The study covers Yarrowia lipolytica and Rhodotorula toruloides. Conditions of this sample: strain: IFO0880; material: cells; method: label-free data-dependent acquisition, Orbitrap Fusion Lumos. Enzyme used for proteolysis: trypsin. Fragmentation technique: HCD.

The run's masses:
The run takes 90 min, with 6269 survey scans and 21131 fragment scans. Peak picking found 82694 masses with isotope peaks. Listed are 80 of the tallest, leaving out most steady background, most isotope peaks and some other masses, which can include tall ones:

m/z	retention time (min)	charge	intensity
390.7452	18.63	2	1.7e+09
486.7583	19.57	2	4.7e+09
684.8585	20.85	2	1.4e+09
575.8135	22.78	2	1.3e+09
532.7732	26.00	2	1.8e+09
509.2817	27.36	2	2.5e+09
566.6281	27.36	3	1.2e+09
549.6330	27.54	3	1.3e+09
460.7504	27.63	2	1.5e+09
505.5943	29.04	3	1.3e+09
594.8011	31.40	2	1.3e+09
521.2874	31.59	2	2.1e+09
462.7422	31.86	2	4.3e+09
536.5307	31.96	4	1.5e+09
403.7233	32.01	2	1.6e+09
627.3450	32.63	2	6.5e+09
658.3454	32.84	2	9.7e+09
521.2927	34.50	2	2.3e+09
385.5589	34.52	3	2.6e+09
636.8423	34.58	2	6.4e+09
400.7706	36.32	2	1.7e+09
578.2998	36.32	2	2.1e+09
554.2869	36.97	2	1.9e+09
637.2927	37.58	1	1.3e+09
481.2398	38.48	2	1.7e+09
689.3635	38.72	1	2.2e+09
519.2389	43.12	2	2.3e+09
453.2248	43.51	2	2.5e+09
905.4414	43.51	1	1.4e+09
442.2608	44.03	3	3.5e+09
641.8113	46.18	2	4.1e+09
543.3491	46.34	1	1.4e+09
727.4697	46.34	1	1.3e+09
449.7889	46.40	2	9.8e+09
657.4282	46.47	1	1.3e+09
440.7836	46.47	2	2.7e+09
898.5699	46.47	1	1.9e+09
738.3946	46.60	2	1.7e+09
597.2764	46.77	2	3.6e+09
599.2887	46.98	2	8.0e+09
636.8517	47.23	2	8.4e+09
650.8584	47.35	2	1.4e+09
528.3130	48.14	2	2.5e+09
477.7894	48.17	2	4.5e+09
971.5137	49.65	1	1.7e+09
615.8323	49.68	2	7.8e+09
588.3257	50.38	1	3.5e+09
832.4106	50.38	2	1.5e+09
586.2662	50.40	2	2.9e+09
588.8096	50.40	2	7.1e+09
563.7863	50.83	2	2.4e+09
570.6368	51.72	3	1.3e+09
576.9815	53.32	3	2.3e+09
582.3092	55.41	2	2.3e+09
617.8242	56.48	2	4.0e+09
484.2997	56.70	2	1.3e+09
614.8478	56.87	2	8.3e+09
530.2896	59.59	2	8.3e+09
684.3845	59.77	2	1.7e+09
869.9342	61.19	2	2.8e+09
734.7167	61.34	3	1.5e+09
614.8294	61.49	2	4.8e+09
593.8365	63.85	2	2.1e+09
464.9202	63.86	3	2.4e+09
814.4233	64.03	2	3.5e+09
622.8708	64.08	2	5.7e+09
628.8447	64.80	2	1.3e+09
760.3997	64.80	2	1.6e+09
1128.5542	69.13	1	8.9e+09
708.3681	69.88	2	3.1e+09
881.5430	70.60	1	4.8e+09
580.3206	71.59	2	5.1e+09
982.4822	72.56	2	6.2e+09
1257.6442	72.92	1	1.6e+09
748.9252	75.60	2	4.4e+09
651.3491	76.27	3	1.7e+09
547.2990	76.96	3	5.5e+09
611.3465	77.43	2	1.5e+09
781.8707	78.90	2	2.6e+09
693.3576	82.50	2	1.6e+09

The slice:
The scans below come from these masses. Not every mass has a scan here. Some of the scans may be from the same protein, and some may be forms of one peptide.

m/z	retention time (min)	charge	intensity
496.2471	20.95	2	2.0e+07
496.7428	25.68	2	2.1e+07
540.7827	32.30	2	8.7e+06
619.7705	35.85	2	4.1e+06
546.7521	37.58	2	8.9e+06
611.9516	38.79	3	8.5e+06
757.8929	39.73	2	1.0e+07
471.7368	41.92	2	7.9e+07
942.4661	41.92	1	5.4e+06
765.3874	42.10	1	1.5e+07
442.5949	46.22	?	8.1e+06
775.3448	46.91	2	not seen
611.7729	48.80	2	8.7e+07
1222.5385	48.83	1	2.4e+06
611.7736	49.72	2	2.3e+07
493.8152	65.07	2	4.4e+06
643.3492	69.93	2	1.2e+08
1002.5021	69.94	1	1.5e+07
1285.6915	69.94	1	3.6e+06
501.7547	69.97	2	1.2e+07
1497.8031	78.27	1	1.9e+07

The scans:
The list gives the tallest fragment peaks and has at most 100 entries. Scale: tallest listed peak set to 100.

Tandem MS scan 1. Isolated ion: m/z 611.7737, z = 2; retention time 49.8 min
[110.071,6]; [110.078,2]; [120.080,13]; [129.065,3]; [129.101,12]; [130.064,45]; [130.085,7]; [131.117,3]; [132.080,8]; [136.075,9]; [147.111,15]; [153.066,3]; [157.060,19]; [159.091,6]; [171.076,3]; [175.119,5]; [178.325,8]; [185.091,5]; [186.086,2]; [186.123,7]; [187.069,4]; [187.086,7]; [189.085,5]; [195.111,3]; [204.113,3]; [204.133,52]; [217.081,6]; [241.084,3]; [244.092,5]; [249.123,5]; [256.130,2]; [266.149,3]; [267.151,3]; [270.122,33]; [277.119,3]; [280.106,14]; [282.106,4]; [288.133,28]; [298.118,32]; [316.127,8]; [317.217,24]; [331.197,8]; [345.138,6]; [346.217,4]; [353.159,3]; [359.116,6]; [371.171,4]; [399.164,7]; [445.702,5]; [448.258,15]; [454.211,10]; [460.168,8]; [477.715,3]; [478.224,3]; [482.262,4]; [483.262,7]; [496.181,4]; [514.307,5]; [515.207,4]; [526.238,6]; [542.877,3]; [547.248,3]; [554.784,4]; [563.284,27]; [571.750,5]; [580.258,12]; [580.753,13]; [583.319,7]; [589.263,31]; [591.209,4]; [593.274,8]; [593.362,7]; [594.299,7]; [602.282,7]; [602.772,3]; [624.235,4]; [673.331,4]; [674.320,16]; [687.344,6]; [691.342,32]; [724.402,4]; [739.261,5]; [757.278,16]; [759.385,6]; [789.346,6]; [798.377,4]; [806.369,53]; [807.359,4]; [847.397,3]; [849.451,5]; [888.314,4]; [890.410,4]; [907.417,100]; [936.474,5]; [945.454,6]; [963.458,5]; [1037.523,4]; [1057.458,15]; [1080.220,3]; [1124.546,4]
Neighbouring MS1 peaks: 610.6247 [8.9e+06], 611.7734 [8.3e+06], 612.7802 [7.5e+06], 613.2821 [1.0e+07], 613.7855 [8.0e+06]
Marked peaks: [(147.111, "y(1) +K"), (204.133, "y(2) +G"), (317.217, "y(3) +L"), (448.258, "y(4) +M"), (563.284, "y(5) +D"), (691.342, "y(6) +Q"), (806.369, "y(7) +D"), (907.417, "y(8) +T"), (454.211, "y(8)++"), (547.248, "y(9)++ +W"), (316.127, "b(2) +EW"), (129.101, "y(1)-H2O"), (130.085, "y(1)-NH3"), (186.123, "y(2)-H2O"), (673.331, "y(6)-H2O"), (674.320, "y(6)-NH3"), (789.346, "y(7)-NH3"), (445.702, "y(8)-NH3++"), (298.118, "b(2)-H2O"), (399.164, "b(3)-H2O"), (757.278, "b(6)-H2O"), (888.314, "b(7)-H2O"), (288.133, "a(2)"), (602.772, "precursor-H2O++"), (189.085, "int. TD-CO"), (217.081, "int. TD"), (244.092, "int. DQ"), (345.138, "int. TDQ"), (359.116, "int. DQD"), (460.168, "int. TDQD"), (159.091, "immonium W")]
Putative peptide: EWTDQDMLGK (almost certain)
Source protein: SCO1/SenC-domain containing protein (FGENESH: predicted gene_5.274, A0A0K3CD96)

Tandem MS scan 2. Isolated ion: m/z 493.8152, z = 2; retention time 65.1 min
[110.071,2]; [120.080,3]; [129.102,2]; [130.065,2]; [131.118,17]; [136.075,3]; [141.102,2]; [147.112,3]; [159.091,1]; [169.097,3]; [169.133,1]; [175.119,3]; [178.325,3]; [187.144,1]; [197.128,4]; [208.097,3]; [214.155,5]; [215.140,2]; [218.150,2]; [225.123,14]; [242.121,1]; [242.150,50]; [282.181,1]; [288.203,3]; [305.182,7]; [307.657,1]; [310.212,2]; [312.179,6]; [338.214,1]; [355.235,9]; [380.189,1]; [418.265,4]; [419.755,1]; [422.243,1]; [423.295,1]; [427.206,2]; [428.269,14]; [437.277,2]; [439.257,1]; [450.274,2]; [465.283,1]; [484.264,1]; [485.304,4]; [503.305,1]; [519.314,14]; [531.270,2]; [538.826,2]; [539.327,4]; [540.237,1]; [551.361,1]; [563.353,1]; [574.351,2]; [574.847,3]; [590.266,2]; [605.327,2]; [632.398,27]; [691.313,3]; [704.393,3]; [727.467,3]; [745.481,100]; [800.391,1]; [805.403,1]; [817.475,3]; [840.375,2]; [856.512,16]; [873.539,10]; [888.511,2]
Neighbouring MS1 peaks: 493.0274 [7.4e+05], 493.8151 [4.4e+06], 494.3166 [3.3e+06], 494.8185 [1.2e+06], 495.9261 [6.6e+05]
Marked peaks: [(147.112, "y(1) +K"), (218.150, "y(2) +A"), (305.182, "y(3) +S"), (418.265, "y(4) +L"), (519.314, "y(5) +T"), (632.398, "y(6) +L"), (745.481, "y(7) +L"), (873.539, "y(8) +Q"), (437.277, "y(8)++"), (242.150, "b(2) +LQ"), (355.235, "b(3) +L"), (129.102, "y(1)-H2O"), (727.467, "y(7)-H2O"), (856.512, "y(8)-NH3"), (428.269, "y(8)-H2O++"), (225.123, "b(2)-NH3"), (551.361, "b(5)-H2O"), (214.155, "a(2)"), (485.304, "precursor-NH3++"), (187.144, "int. LT-CO"), (197.128, "int. LT-H2O"), (215.140, "int. LT")]
Putative peptide: LQLLTLSAK (almost certain)
Source protein: BY PROTMAP: gi|472584052|gb|EMS21668.1| AP-3 complex subunit beta-2 [Rhodosporidium toruloides NP11] gi|647400305|emb|CDR45660.1| RHTO0S11e03092g1_1 [Rhodosporidium toruloides] (FGENESH: predicted gene_3.112, A0A0K3CBA0)

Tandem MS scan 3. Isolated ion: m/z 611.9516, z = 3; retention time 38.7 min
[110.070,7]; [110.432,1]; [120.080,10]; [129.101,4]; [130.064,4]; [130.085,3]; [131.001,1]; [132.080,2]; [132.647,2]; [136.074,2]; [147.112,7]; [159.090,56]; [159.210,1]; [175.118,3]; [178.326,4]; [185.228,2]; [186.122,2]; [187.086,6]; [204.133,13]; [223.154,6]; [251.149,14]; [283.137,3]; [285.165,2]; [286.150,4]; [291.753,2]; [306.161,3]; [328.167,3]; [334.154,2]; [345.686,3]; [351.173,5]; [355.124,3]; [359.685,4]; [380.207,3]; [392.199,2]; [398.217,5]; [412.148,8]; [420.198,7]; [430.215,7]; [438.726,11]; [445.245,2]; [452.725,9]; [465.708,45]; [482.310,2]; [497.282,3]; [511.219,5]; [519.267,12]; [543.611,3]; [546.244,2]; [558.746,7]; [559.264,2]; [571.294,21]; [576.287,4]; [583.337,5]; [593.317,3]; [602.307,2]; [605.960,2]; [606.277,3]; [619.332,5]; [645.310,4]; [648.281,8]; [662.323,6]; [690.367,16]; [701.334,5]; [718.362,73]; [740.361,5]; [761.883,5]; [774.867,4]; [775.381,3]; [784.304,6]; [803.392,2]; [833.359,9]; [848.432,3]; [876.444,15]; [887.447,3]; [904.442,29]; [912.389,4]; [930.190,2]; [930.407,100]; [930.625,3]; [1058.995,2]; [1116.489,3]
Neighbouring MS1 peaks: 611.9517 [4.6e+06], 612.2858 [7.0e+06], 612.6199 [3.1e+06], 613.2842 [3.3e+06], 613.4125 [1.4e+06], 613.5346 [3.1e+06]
Marked peaks: [(147.112, "y(1) +K"), (204.133, "y(2) +G"), (355.124, "y(3) +C(+47.98)"), (412.148, "y(4) +G"), (511.219, "y(5) +V"), (648.281, "y(6) +H"), (833.359, "y(8) +GQ"), (930.407, "y(9) +P"), (465.708, "y(9)++"), (1116.489, "y(10) +W"), (558.746, "y(10)++"), (285.165, "b(2) +QR"), (571.294, "b(5) +GTQ"), (286.150, "b(5)++"), (718.362, "b(6) +F"), (359.685, "b(6)++"), (904.442, "b(7) +W"), (452.725, "b(7)++"), (662.323, "b(11)++"), (740.361, "b(13)++ +VG"), (129.101, "y(1)-H2O"), (130.085, "y(1)-NH3"), (186.122, "y(2)-H2O"), (701.334, "b(6)-NH3"), (351.173, "b(6)-NH3++"), (690.367, "a(6)"), (876.444, "a(7)"), (606.277, "precursor-NH3+++"), (283.137, "int. PGQ"), (306.161, "int. FW-CO"), (334.154, "int. FW"), (420.198, "int. PGQH"), (519.267, "int. PGQHV"), (559.264, "int. QFWP"), (576.287, "int. PGQHVG"), (110.070, "immonium H"), (120.080, "immonium F"), (159.090, "immonium W")]
Putative peptide: QRGTQFWPGQHVGC(+47.98)GK (highly likely)
Source protein: Large ribosomal subunit protein bL27m (FGENESH: predicted gene_1.686, A0A0K3C8M2)

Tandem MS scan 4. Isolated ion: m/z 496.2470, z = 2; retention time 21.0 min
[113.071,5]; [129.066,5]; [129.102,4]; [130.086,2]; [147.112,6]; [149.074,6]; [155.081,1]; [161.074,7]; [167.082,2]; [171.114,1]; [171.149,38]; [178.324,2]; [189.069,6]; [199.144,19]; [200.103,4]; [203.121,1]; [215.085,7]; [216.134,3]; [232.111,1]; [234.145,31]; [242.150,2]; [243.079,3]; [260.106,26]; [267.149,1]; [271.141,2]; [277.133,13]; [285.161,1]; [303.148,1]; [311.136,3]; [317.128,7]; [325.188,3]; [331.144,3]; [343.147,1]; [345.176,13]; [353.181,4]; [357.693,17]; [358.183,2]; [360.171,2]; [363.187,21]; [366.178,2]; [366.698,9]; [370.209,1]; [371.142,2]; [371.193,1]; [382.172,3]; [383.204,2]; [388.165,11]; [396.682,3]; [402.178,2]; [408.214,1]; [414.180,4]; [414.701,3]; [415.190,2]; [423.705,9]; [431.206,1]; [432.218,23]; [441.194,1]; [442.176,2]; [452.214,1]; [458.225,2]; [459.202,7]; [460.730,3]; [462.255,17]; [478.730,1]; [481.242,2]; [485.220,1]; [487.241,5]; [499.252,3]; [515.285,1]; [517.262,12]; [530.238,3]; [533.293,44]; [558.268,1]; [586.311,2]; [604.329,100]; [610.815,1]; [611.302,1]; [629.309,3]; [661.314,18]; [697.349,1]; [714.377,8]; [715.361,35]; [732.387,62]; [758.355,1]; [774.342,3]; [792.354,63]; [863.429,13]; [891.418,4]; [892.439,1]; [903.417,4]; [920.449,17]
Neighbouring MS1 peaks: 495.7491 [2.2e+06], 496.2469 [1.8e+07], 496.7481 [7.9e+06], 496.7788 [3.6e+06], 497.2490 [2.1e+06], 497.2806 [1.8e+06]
Marked peaks: [(147.112, "y(1) +K"), (234.145, "y(2) +S"), (363.187, "y(3) +E"), (462.255, "y(4) +V"), (533.293, "y(5) +A"), (267.149, "y(5)++"), (604.329, "y(6) +A"), (732.387, "y(7) +Q"), (366.698, "y(7)++"), (863.429, "y(8) +M"), (432.218, "y(8)++"), (920.449, "y(9) +G"), (460.730, "y(9)++"), (129.066, "b(2) +AG"), (260.106, "b(3) +M"), (388.165, "b(4) +Q"), (459.202, "b(5) +A"), (530.238, "b(6) +A"), (629.309, "b(7) +V"), (758.355, "b(8) +E"), (129.102, "y(1)-H2O"), (130.086, "y(1)-NH3"), (216.134, "y(2)-H2O"), (345.176, "y(3)-H2O"), (515.285, "y(5)-H2O"), (714.377, "y(7)-H2O"), (715.361, "y(7)-NH3"), (357.693, "y(7)-H2O++"), (358.183, "y(7)-NH3++"), (423.705, "y(8)-NH3++"), (903.417, "y(9)-NH3"), (452.214, "y(9)-NH3++"), (371.142, "b(4)-NH3"), (441.194, "b(5)-H2O"), (442.176, "b(5)-NH3"), (611.302, "b(7)-H2O"), (232.111, "a(3)"), (360.171, "a(4)"), (431.206, "a(5)"), (487.241, "precursor-H2O++"), (161.074, "int. GM-CO"), (171.114, "int. AV"), (189.069, "int. GM"), (200.103, "int. QA"), (242.150, "int. AAV"), (271.141, "int. QAA"), (317.128, "int. GMQ"), (331.144, "int. MQA"), (370.209, "int. QAAV"), (371.193, "int. AAVE"), (402.178, "int. MQAA")]
Putative peptide: AGMQAAVESK (almost certain)
Source protein: Carbonic anhydrase (FGENESH: predicted gene_2.588, A0A0K3C9H9)
Probably mixed in: VVMGSPGSEK (2+, m/z 495.75): b(2) 199.144, y(5) 517.262, y(7) 661.314, y(8) 792.354, y(9) 891.418

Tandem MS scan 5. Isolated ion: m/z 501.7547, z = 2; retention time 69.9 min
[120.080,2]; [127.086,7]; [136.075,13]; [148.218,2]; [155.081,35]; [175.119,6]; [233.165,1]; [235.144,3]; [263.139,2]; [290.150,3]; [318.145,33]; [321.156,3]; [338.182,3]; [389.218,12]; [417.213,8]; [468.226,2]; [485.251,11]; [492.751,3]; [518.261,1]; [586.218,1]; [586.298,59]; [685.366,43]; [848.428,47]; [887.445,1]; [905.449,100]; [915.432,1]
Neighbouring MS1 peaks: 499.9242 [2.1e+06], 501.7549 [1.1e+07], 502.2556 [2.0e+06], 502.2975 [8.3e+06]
Marked peaks: [(175.119, "y(1) +R"), (338.182, "y(2) +Y"), (485.251, "y(3) +F"), (586.298, "y(4) +T"), (685.366, "y(5) +V"), (848.428, "y(6) +Y"), (905.449, "y(7) +G"), (155.081, "b(2) +PG"), (318.145, "b(3) +Y"), (417.213, "b(4) +V"), (518.261, "b(5) +T"), (321.156, "y(2)-NH3"), (468.226, "y(3)-NH3"), (887.445, "y(7)-H2O"), (127.086, "a(2)"), (290.150, "a(3)"), (389.218, "a(4)"), (492.751, "precursor-H2O++"), (235.144, "int. YV-CO"), (263.139, "int. YV"), (120.080, "immonium F"), (136.075, "immonium Y")]
Putative peptide: PGYVTFYR (almost certain)
Source protein: Large ribosomal subunit protein bL27m (FGENESH: predicted gene_1.686, A0A0K3C8M2)

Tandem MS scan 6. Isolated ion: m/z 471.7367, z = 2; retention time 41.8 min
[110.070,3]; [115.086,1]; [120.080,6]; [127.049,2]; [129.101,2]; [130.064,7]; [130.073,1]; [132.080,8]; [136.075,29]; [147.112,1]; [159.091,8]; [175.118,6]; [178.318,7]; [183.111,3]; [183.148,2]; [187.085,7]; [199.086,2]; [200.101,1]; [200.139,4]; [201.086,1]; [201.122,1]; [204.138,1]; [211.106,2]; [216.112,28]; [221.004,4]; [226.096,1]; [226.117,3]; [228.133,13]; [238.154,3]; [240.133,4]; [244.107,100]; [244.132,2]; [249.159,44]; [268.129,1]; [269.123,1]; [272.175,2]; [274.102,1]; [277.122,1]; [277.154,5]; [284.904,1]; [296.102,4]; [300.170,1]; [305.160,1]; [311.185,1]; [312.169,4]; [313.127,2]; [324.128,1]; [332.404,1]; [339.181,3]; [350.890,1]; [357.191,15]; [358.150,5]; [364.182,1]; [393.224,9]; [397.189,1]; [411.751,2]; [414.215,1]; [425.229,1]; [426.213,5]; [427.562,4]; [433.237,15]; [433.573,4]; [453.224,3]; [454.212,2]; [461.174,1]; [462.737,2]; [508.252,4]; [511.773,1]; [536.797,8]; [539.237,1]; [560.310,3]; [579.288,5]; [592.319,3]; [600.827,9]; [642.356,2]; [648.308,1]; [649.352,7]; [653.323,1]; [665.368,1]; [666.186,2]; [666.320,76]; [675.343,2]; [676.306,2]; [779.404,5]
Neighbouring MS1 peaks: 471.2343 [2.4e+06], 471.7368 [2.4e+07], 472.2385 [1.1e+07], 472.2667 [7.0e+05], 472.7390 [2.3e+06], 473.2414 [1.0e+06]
Marked peaks: [(175.118, "y(1) +R"), (393.224, "y(3) +AF"), (508.252, "y(4) +D"), (579.288, "y(5) +A"), (666.320, "y(6) +S"), (779.404, "y(7) +I"), (277.154, "b(2) +YI"), (364.182, "b(3) +S"), (305.160, "y(2)-NH3"), (648.308, "y(6)-H2O"), (249.159, "a(2)"), (462.737, "precursor-H2O++"), (274.102, "int. SAD"), (120.080, "immonium F"), (136.075, "immonium Y")]
Putative peptide: YISADAFR (almost certain)
Source protein: Non-structural maintenance of chromosomes element 1 homolog (FGENESH: predicted gene_1.438, A0A0K3C7C2)

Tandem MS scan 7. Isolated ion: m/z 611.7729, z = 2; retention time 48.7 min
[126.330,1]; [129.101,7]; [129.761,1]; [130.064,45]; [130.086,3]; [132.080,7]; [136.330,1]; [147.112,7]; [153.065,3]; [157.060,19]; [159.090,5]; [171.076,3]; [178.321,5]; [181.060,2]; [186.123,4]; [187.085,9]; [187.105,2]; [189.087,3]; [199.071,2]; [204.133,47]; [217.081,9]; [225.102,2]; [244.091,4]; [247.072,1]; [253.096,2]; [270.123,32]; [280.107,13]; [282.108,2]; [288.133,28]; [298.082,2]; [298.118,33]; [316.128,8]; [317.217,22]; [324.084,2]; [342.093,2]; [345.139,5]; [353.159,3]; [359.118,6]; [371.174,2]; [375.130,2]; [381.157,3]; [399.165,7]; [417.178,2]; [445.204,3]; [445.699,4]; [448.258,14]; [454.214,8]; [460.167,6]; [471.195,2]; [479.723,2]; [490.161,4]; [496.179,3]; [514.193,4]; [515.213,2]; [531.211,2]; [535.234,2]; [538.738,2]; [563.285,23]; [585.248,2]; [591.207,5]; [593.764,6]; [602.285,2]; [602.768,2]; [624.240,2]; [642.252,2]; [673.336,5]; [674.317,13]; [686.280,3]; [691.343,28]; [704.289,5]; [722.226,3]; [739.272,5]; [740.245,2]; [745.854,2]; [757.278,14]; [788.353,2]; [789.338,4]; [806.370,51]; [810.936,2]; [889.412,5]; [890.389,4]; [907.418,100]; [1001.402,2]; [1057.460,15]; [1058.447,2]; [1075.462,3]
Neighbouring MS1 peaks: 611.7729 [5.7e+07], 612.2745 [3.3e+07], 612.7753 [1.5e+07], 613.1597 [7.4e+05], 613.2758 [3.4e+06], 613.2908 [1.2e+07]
Same precursor as scan 1. Recurring here: scan 1's y(2), y(3), y(4), y(5), y(6), y(7), y(8) and y(8)++.
Marked peaks: [(147.112, "y(1) +K"), (204.133, "y(2) +G"), (317.217, "y(3) +L"), (448.258, "y(4) +M"), (563.285, "y(5) +D"), (691.343, "y(6) +Q"), (806.370, "y(7) +D"), (907.418, "y(8) +T"), (454.214, "y(8)++"), (316.128, "b(2) +EW"), (417.178, "b(3) +T"), (129.101, "y(1)-H2O"), (130.086, "y(1)-NH3"), (186.123, "y(2)-H2O"), (187.105, "y(2)-NH3"), (673.336, "y(6)-H2O"), (674.317, "y(6)-NH3"), (788.353, "y(7)-H2O"), (789.338, "y(7)-NH3"), (889.412, "y(8)-H2O"), (890.389, "y(8)-NH3"), (445.204, "y(8)-H2O++"), (445.699, "y(8)-NH3++"), (538.738, "y(9)-NH3++"), (298.118, "b(2)-H2O"), (399.165, "b(3)-H2O"), (514.193, "b(4)-H2O"), (642.252, "b(5)-H2O"), (757.278, "b(6)-H2O"), (1001.402, "b(8)-H2O"), (288.133, "a(2)"), (602.768, "precursor-H2O++"), (189.087, "int. TD-CO"), (199.071, "int. TD-H2O"), (217.081, "int. TD"), (244.091, "int. DQ"), (247.072, "int. DM"), (345.139, "int. TDQ"), (359.118, "int. DQD"), (375.130, "int. QDM"), (460.167, "int. TDQD"), (490.161, "int. DQDM"), (159.090, "immonium W")]
Putative peptide: EWTDQDMLGK (almost certain)
Source protein: SCO1/SenC-domain containing protein (FGENESH: predicted gene_5.274, A0A0K3CD96)

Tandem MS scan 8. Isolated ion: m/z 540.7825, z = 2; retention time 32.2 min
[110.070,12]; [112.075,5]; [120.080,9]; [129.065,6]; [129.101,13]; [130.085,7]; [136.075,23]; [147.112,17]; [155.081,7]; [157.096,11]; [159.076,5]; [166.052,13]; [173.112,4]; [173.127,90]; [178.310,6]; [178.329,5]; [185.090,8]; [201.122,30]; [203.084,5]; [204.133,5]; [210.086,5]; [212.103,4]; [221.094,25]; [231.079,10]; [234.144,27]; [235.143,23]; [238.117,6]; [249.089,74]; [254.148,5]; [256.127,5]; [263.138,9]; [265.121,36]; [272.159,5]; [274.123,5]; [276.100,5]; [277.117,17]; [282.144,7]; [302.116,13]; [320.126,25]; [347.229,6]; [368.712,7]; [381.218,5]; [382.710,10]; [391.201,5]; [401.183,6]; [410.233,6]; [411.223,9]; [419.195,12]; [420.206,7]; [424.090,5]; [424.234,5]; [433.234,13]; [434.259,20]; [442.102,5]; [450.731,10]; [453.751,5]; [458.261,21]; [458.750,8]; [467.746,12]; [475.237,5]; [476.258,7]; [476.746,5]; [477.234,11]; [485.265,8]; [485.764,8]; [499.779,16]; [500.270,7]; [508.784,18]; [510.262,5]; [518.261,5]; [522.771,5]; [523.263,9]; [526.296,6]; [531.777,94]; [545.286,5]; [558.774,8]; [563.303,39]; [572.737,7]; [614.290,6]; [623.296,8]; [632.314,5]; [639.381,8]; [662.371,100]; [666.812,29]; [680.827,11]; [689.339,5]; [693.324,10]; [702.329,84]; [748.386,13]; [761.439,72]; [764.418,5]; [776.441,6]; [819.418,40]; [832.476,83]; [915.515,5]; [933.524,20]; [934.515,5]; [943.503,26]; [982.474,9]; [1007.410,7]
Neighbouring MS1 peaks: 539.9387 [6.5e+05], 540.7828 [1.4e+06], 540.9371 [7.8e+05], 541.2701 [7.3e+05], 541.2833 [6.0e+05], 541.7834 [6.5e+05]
Marked peaks: [(147.112, "y(1) +K"), (234.144, "y(2) +S"), (347.229, "y(3) +I"), (434.259, "y(4) +S"), (563.303, "y(5) +E"), (662.371, "y(6) +V"), (761.439, "y(7) +V"), (381.218, "y(7)++"), (832.476, "y(8) +A"), (933.524, "y(9) +T"), (249.089, "b(2) +M(+15.99)T"), (320.126, "b(3) +A"), (419.195, "b(4) +V"), (518.261, "b(5) +V"), (129.101, "y(1)-H2O"), (130.085, "y(1)-NH3"), (545.286, "y(5)-H2O"), (915.515, "y(9)-H2O"), (458.261, "y(9)-H2O++"), (458.750, "y(9)-NH3++"), (185.090, "b(2)-CH4SO"), (231.079, "b(2)-H2O"), (256.127, "b(3)-CH4SO"), (302.116, "b(3)-H2O"), (401.183, "b(4)-H2O"), (221.094, "a(2)"), (391.201, "a(4)"), (508.784, "precursor-CH4SO++"), (531.777, "precursor-H2O++"), (173.127, "int. SI-CO"), (201.122, "int. SI"), (254.148, "int. TAV-H2O"), (272.159, "int. TAV")]
Putative peptide: M(+15.99)TAVVESISK (almost certain)
Source protein: SCO1/SenC-domain containing protein (FGENESH: predicted gene_5.274, A0A0K3CD96)

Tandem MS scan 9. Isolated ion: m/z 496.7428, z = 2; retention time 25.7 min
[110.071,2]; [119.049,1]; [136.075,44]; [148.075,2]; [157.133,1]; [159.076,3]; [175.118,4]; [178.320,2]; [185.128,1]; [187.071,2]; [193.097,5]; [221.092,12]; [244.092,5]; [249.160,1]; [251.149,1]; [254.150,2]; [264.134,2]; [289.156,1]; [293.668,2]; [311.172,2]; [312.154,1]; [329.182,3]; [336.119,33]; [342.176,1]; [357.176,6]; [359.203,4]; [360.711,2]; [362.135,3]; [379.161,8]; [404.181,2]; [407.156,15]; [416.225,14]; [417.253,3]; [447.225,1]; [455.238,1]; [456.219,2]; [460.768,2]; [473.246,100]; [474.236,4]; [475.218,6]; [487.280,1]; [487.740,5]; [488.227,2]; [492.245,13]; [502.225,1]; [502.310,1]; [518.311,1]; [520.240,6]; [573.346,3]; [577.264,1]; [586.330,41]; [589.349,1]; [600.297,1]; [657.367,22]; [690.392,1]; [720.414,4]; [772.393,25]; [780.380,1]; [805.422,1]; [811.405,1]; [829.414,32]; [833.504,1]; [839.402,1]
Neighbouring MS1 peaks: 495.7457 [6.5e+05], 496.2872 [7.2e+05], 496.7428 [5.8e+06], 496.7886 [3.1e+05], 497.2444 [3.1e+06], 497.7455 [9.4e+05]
Marked peaks: [(175.118, "y(1) +R"), (359.203, "y(3) +PS"), (416.225, "y(4) +G"), (473.246, "y(5) +G"), (586.330, "y(6) +L"), (293.668, "y(6)++"), (657.367, "y(7) +A"), (772.393, "y(8) +D"), (829.414, "y(9) +G"), (221.092, "b(2) +YG"), (336.119, "b(3) +D"), (407.156, "b(4) +A"), (520.240, "b(5) +L"), (577.264, "b(6) +G"), (342.176, "y(3)-NH3"), (455.238, "y(5)-H2O"), (456.219, "y(5)-NH3"), (811.405, "y(9)-H2O"), (502.225, "b(5)-H2O"), (193.097, "a(2)"), (379.161, "a(4)"), (492.245, "a(5)"), (487.740, "precursor-H2O++"), (488.227, "precursor-NH3++"), (157.133, "int. AL-CO"), (159.076, "int. DA-CO"), (185.128, "int. AL"), (187.071, "int. DA"), (244.092, "int. GDA"), (357.176, "int. GDAL"), (136.075, "immonium Y")]
Putative peptide: YGDALGGPSR (almost certain)
Source protein: BY PROTMAP: gi|472586802|gb|EMS24321.1| BRCT domain protein Brc1 [Rhodosporidium toruloides NP11] gi|647398214|emb|CDR41900.1| RHTO0S06e07624g1_1 [Rhodosporidium toruloides] (FGENESH: predicted gene_3.485, A0A0K3CBA2)

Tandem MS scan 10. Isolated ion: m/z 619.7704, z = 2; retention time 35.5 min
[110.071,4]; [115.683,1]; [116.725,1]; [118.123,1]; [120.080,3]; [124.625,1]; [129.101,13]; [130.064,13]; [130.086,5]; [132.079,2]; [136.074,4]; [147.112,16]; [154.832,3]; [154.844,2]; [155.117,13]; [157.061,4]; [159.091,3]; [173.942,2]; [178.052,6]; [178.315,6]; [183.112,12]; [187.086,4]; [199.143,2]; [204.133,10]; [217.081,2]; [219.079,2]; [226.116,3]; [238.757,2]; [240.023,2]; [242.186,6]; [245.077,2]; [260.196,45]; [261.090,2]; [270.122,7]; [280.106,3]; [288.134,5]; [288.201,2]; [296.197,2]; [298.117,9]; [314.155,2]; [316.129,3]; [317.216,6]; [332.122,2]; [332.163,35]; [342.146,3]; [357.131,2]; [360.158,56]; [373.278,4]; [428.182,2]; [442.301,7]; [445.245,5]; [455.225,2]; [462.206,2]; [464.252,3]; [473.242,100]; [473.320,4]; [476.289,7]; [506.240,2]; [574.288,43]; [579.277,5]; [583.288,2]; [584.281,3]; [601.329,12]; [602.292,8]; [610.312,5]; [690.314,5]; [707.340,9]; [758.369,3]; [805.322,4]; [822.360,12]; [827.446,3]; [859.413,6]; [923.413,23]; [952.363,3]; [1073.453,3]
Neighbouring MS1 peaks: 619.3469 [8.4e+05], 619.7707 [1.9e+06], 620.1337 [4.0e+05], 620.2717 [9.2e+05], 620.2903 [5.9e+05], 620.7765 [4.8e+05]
Compared with scan 1, the neutral mass is about 15.99 Da heavier. Recurring here: scan 1's b(2), y(1), y(2) and y(3). Shifted by that mass: scan 1's y(4) to 464.252, y(5) to 579.277, y(6) to 707.340, y(7) to 822.360, y(8) to 923.413.
Marked peaks: [(147.112, "y(1) +K"), (204.133, "y(2) +G"), (317.216, "y(3) +L"), (464.252, "y(4) +M(+15.99)"), (579.277, "y(5) +D"), (707.340, "y(6) +Q"), (822.360, "y(7) +D"), (923.413, "y(8) +T"), (462.206, "y(8)++"), (316.129, "b(2) +EW"), (129.101, "y(1)-H2O"), (130.086, "y(1)-NH3"), (690.314, "y(6)-NH3"), (805.322, "y(7)-NH3"), (859.413, "y(8)-CH4SO"), (298.117, "b(2)-H2O"), (288.134, "a(2)"), (159.091, "immonium W")]
Putative peptide: EWTDQDM(+15.99)LGK (almost certain)
Source protein: SCO1/SenC-domain containing protein (FGENESH: predicted gene_5.274, A0A0K3CD96)

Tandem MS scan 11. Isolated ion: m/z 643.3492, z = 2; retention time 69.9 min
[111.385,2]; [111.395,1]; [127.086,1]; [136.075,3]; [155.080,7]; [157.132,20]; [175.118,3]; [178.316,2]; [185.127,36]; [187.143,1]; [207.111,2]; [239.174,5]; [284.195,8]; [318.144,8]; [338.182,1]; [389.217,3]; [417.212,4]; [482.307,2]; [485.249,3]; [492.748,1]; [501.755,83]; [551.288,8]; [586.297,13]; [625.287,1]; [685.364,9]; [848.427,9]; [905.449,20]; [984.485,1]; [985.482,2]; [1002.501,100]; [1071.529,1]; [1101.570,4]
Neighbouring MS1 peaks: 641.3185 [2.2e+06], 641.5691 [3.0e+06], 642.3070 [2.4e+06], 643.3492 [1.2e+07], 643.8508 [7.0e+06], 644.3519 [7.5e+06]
Relative to scan 5, the neutral mass is about 283.19 Da heavier. Recurring here: that scan's y(1), y(2), y(3), y(4), y(5), y(6) and y(7).
Marked peaks: [(175.118, "y(1) +R"), (338.182, "y(2) +Y"), (485.249, "y(3) +F"), (586.297, "y(4) +T"), (685.364, "y(5) +V"), (848.427, "y(6) +Y"), (905.449, "y(7) +G"), (1002.501, "y(8) +P"), (501.755, "y(8)++"), (1101.570, "y(9) +V"), (551.288, "y(9)++"), (185.127, "b(2) +AL"), (284.195, "b(3) +V"), (984.485, "y(8)-H2O"), (985.482, "y(8)-NH3"), (492.748, "y(8)-H2O++"), (157.132, "a(2)"), (127.086, "int. PG-CO"), (155.080, "int. PG"), (318.144, "int. PGY"), (417.212, "int. VPGY"), (136.075, "immonium Y")]
Putative peptide: ALVPGYVTFYR (almost certain)
Source protein: Large ribosomal subunit protein bL27m (FGENESH: predicted gene_1.686, A0A0K3C8M2)

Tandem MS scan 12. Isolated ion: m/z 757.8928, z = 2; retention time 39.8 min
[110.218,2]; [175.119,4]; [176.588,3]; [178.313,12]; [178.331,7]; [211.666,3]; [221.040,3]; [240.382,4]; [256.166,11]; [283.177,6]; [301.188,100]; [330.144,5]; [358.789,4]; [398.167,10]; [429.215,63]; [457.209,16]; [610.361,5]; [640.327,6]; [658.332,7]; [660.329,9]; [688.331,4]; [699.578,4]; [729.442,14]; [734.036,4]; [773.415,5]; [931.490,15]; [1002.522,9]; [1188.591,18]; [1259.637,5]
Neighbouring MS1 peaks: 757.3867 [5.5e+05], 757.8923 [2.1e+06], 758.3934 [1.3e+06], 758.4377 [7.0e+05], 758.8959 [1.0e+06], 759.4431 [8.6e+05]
Marked peaks: [(660.329, "y(6)"), (773.415, "y(7) +L"), (931.490, "y(9) +GT"), (1002.522, "y(10) +A"), (1188.591, "y(12) +GE"), (1259.637, "y(13) +A"), (256.166, "b(3) +AAL"), (429.215, "y(8)-NH3++")]
Putative peptide: AALAGEAGTLAQQGEK (highly likely)
Source protein: BY PROTMAP: gi|472586802|gb|EMS24321.1| BRCT domain protein Brc1 [Rhodosporidium toruloides NP11] gi|647398214|emb|CDR41900.1| RHTO0S06e07624g1_1 [Rhodosporidium toruloides] (FGENESH: predicted gene_3.485, A0A0K3CBA2)

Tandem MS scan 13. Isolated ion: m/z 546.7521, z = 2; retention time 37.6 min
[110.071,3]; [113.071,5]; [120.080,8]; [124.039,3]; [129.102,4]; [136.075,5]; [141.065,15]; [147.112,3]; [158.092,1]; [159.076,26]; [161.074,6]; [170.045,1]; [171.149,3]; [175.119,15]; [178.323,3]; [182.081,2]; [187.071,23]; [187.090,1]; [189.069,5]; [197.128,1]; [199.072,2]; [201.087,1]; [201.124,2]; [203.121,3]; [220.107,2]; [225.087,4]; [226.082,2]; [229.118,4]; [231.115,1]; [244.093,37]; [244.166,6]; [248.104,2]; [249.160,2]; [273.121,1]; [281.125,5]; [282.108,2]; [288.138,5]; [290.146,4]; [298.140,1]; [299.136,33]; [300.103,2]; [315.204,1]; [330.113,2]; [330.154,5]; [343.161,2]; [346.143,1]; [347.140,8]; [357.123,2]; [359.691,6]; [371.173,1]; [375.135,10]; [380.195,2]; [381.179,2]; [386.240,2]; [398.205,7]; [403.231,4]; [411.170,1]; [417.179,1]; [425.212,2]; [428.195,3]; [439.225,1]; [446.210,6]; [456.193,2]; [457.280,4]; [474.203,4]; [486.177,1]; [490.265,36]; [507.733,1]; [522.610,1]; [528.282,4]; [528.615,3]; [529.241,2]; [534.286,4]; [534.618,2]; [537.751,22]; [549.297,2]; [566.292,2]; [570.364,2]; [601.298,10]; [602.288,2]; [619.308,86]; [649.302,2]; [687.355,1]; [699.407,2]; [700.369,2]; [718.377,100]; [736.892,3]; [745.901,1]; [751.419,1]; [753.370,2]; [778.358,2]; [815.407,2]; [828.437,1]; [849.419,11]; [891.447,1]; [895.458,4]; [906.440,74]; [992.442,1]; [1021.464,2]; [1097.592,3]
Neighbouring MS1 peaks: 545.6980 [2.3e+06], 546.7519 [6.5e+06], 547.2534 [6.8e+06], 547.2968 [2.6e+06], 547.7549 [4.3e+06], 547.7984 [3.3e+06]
Marked peaks: [(175.119, "y(1) +R"), (290.146, "y(2) +D"), (403.231, "y(3) +L"), (490.265, "y(4) +S"), (619.308, "y(5) +E"), (718.377, "y(6) +V"), (359.691, "y(6)++"), (849.419, "y(7) +M"), (425.212, "y(7)++"), (906.440, "y(8) +G"), (187.071, "b(2) +GE"), (244.093, "b(3) +G"), (375.135, "b(4) +M"), (474.203, "b(5) +V"), (158.092, "y(1)-NH3"), (273.121, "y(2)-NH3"), (601.298, "y(5)-H2O"), (700.369, "y(6)-H2O"), (226.082, "b(3)-H2O"), (357.123, "b(4)-H2O"), (456.193, "b(5)-H2O"), (159.076, "a(2)"), (347.140, "a(4)"), (446.210, "a(5)"), (537.751, "precursor-H2O++"), (161.074, "int. GM-CO"), (189.069, "int. GM"), (201.124, "int. SL"), (203.121, "int. MV-CO"), (229.118, "int. VE"), (231.115, "int. MV"), (288.138, "int. GMV"), (417.179, "int. EGMV")]
Putative peptide: GEGMVESLDR (almost certain)
Source protein: FGENESH: predicted gene_9.344 protein (FGENESH: predicted gene_9.344, A0A0K3CKB7)

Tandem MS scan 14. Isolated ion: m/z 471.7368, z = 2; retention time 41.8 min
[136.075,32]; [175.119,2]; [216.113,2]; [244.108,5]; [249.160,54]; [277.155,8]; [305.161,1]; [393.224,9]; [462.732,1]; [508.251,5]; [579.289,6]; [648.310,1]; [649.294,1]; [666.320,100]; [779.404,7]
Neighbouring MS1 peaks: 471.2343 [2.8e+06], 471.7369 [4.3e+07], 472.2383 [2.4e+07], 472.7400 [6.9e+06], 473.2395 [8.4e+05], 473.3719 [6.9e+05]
Same precursor as scan 6 and at about the same time. Shared peaks include scan 6's b(2), y(1), y(3), y(4), y(5), y(6) and y(7).
Marked peaks: [(175.119, "y(1) +R"), (393.224, "y(3) +AF"), (508.251, "y(4) +D"), (579.289, "y(5) +A"), (666.320, "y(6) +S"), (779.404, "y(7) +I"), (277.155, "b(2) +YI"), (305.161, "y(2)-NH3"), (648.310, "y(6)-H2O"), (649.294, "y(6)-NH3"), (249.160, "a(2)"), (462.732, "precursor-H2O++"), (136.075, "immonium Y")]
Putative peptide: YISADAFR (almost certain)
Source protein: Non-structural maintenance of chromosomes element 1 homolog (FGENESH: predicted gene_1.438, A0A0K3C7C2)

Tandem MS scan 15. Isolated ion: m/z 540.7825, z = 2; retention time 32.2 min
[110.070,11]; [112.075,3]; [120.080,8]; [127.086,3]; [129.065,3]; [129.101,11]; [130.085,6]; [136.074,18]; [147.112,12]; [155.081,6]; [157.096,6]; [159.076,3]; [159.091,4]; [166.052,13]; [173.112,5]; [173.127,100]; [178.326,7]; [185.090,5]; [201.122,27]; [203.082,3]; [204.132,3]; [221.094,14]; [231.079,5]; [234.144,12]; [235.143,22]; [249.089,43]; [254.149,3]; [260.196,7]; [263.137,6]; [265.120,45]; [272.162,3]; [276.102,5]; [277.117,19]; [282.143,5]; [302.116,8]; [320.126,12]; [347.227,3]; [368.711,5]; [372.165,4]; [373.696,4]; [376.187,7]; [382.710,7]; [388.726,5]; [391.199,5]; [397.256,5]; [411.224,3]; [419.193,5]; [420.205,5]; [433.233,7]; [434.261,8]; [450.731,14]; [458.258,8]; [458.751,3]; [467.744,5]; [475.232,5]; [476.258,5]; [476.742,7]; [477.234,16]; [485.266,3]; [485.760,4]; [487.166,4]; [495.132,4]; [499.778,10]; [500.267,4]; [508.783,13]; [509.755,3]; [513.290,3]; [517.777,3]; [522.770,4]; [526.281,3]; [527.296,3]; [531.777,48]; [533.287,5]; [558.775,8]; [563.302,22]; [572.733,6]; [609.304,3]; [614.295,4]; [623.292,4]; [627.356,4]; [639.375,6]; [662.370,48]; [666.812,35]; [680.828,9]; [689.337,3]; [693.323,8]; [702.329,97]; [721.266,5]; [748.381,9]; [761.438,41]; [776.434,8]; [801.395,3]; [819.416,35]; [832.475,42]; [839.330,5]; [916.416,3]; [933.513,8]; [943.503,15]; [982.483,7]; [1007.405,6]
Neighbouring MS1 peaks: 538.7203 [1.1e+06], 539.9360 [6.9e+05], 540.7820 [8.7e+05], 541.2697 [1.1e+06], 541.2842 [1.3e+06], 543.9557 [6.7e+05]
The same precursor as scan 8 and at about the same time. Recurring here: scan 8's y(2), y(3), y(4), y(5), y(6), y(7), y(8) and y(9).
Marked peaks: [(147.112, "y(1) +K"), (234.144, "y(2) +S"), (347.227, "y(3) +I"), (434.261, "y(4) +S"), (563.302, "y(5) +E"), (662.370, "y(6) +V"), (761.438, "y(7) +V"), (832.475, "y(8) +A"), (933.513, "y(9) +T"), (249.089, "b(2) +M(+15.99)T"), (320.126, "b(3) +A"), (419.193, "b(4) +V"), (129.101, "y(1)-H2O"), (130.085, "y(1)-NH3"), (458.258, "y(9)-H2O++"), (458.751, "y(9)-NH3++"), (185.090, "b(2)-CH4SO"), (231.079, "b(2)-H2O"), (302.116, "b(3)-H2O"), (221.094, "a(2)"), (391.199, "a(4)"), (508.783, "precursor-CH4SO++"), (531.777, "precursor-H2O++")]
Putative peptide: M(+15.99)TAVVESISK (almost certain)
Source protein: SCO1/SenC-domain containing protein (FGENESH: predicted gene_5.274, A0A0K3CD96)

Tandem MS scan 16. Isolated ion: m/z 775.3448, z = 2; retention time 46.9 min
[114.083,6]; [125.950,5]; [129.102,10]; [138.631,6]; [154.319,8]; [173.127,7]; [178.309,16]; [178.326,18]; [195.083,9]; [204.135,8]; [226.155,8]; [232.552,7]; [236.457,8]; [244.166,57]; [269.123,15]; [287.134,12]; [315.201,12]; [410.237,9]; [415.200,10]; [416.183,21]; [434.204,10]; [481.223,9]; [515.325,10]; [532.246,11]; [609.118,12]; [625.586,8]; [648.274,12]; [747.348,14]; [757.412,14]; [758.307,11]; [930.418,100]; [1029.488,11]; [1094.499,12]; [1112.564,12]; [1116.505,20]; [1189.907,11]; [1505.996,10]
Marked peaks: [(204.135, "y(2) +GK"), (648.274, "y(6)"), (930.418, "y(9) +PGQ"), (1116.505, "y(10) +W"), (287.134, "b(3) +GTQ"), (434.204, "b(4) +F"), (129.102, "y(1)-H2O"), (269.123, "b(3)-H2O")]
Putative peptide: GTQFWPGQHVGC(+47.98)GK (less likely)
Source protein: Large ribosomal subunit protein bL27m (FGENESH: predicted gene_1.686, A0A0K3C8M2), if the peptide is right

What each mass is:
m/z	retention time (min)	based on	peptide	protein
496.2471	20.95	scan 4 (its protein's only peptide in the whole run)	AGMQAAVESK	Carbonic anhydrase (A0A0K3C9H9) (rests on one peptide)
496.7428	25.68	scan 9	YGDALGGPSR	BY PROTMAP: gi|472586802|gb|EMS24321.1| BRCT domain protein Brc1 [Rhodosporidium toruloides NP11] gi|647398214|emb|CDR41900.1| RHTO0S06e07624g1_1 [Rhodosporidium toruloides] (A0A0K3CBA2)
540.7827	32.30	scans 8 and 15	M(+15.99)TAVVESISK	SCO1/SenC-domain containing protein (A0A0K3CD96)
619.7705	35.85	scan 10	EWTDQDM(+15.99)LGK	SCO1/SenC-domain containing protein (A0A0K3CD96)
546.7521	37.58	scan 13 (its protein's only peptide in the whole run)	GEGMVESLDR	FGENESH: predicted gene_9.344 protein (A0A0K3CKB7) (rests on one peptide)
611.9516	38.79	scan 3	QRGTQFWPGQHVGC(+47.98)GK	Large ribosomal subunit protein bL27m (A0A0K3C8M2)
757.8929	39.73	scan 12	AALAGEAGTLAQQGEK	BY PROTMAP: gi|472586802|gb|EMS24321.1| BRCT domain protein Brc1 [Rhodosporidium toruloides NP11] gi|647398214|emb|CDR41900.1| RHTO0S06e07624g1_1 [Rhodosporidium toruloides] (A0A0K3CBA2)
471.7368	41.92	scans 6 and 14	YISADAFR	Non-structural maintenance of chromosomes element 1 homolog (A0A0K3C7C2)
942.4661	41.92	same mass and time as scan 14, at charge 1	YISADAFR	Non-structural maintenance of chromosomes element 1 homolog (A0A0K3C7C2)
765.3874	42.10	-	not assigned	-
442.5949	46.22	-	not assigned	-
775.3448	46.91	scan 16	GTQFWPGQHVGC(+47.98)GK (only a guess)	Large ribosomal subunit protein bL27m (A0A0K3C8M2), if the peptide is right
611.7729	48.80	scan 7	EWTDQDMLGK	SCO1/SenC-domain containing protein (A0A0K3CD96)
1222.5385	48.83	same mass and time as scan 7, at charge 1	EWTDQDMLGK	SCO1/SenC-domain containing protein (A0A0K3CD96)
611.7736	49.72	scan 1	EWTDQDMLGK	SCO1/SenC-domain containing protein (A0A0K3CD96)
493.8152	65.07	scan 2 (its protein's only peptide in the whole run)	LQLLTLSAK	BY PROTMAP: gi|472584052|gb|EMS21668.1| AP-3 complex subunit beta-2 [Rhodosporidium toruloides NP11] gi|647400305|emb|CDR45660.1| RHTO0S11e03092g1_1 [Rhodosporidium toruloides] (A0A0K3CBA0) (rests on one peptide)
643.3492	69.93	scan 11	ALVPGYVTFYR	Large ribosomal subunit protein bL27m (A0A0K3C8M2)
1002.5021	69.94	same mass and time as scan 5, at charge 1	PGYVTFYR	Large ribosomal subunit protein bL27m (A0A0K3C8M2)
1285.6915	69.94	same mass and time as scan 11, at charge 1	ALVPGYVTFYR	Large ribosomal subunit protein bL27m (A0A0K3C8M2)
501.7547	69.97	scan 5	PGYVTFYR	Large ribosomal subunit protein bL27m (A0A0K3C8M2)
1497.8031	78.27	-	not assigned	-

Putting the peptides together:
- Scans 1, 7, 8, 10 and 15: 2 peptides of SCO1/SenC-domain containing protein (FGENESH: predicted gene_5.274, A0A0K3CD96). These scans cover residues 119-128 and 150-159 of its 280 residues.
- Scans 3, 5 and 11: 3 peptides of Large ribosomal subunit protein bL27m (FGENESH: predicted gene_1.686, A0A0K3C8M2). These scans cover residues 76-91 and 97-107 of its 197 residues. Scan 16 may belong here too.
- Scans 9 and 12: 2 peptides of BY PROTMAP: gi|472586802|gb|EMS24321.1| BRCT domain protein Brc1 [Rhodosporidium toruloides NP11] gi|647398214|emb|CDR41900.1| RHTO0S06e07624g1_1 [Rhodosporidium toruloides] (FGENESH: predicted gene_3.485, A0A0K3CBA2). These scans cover residues 649-664 and 883-892 of its 1209 residues.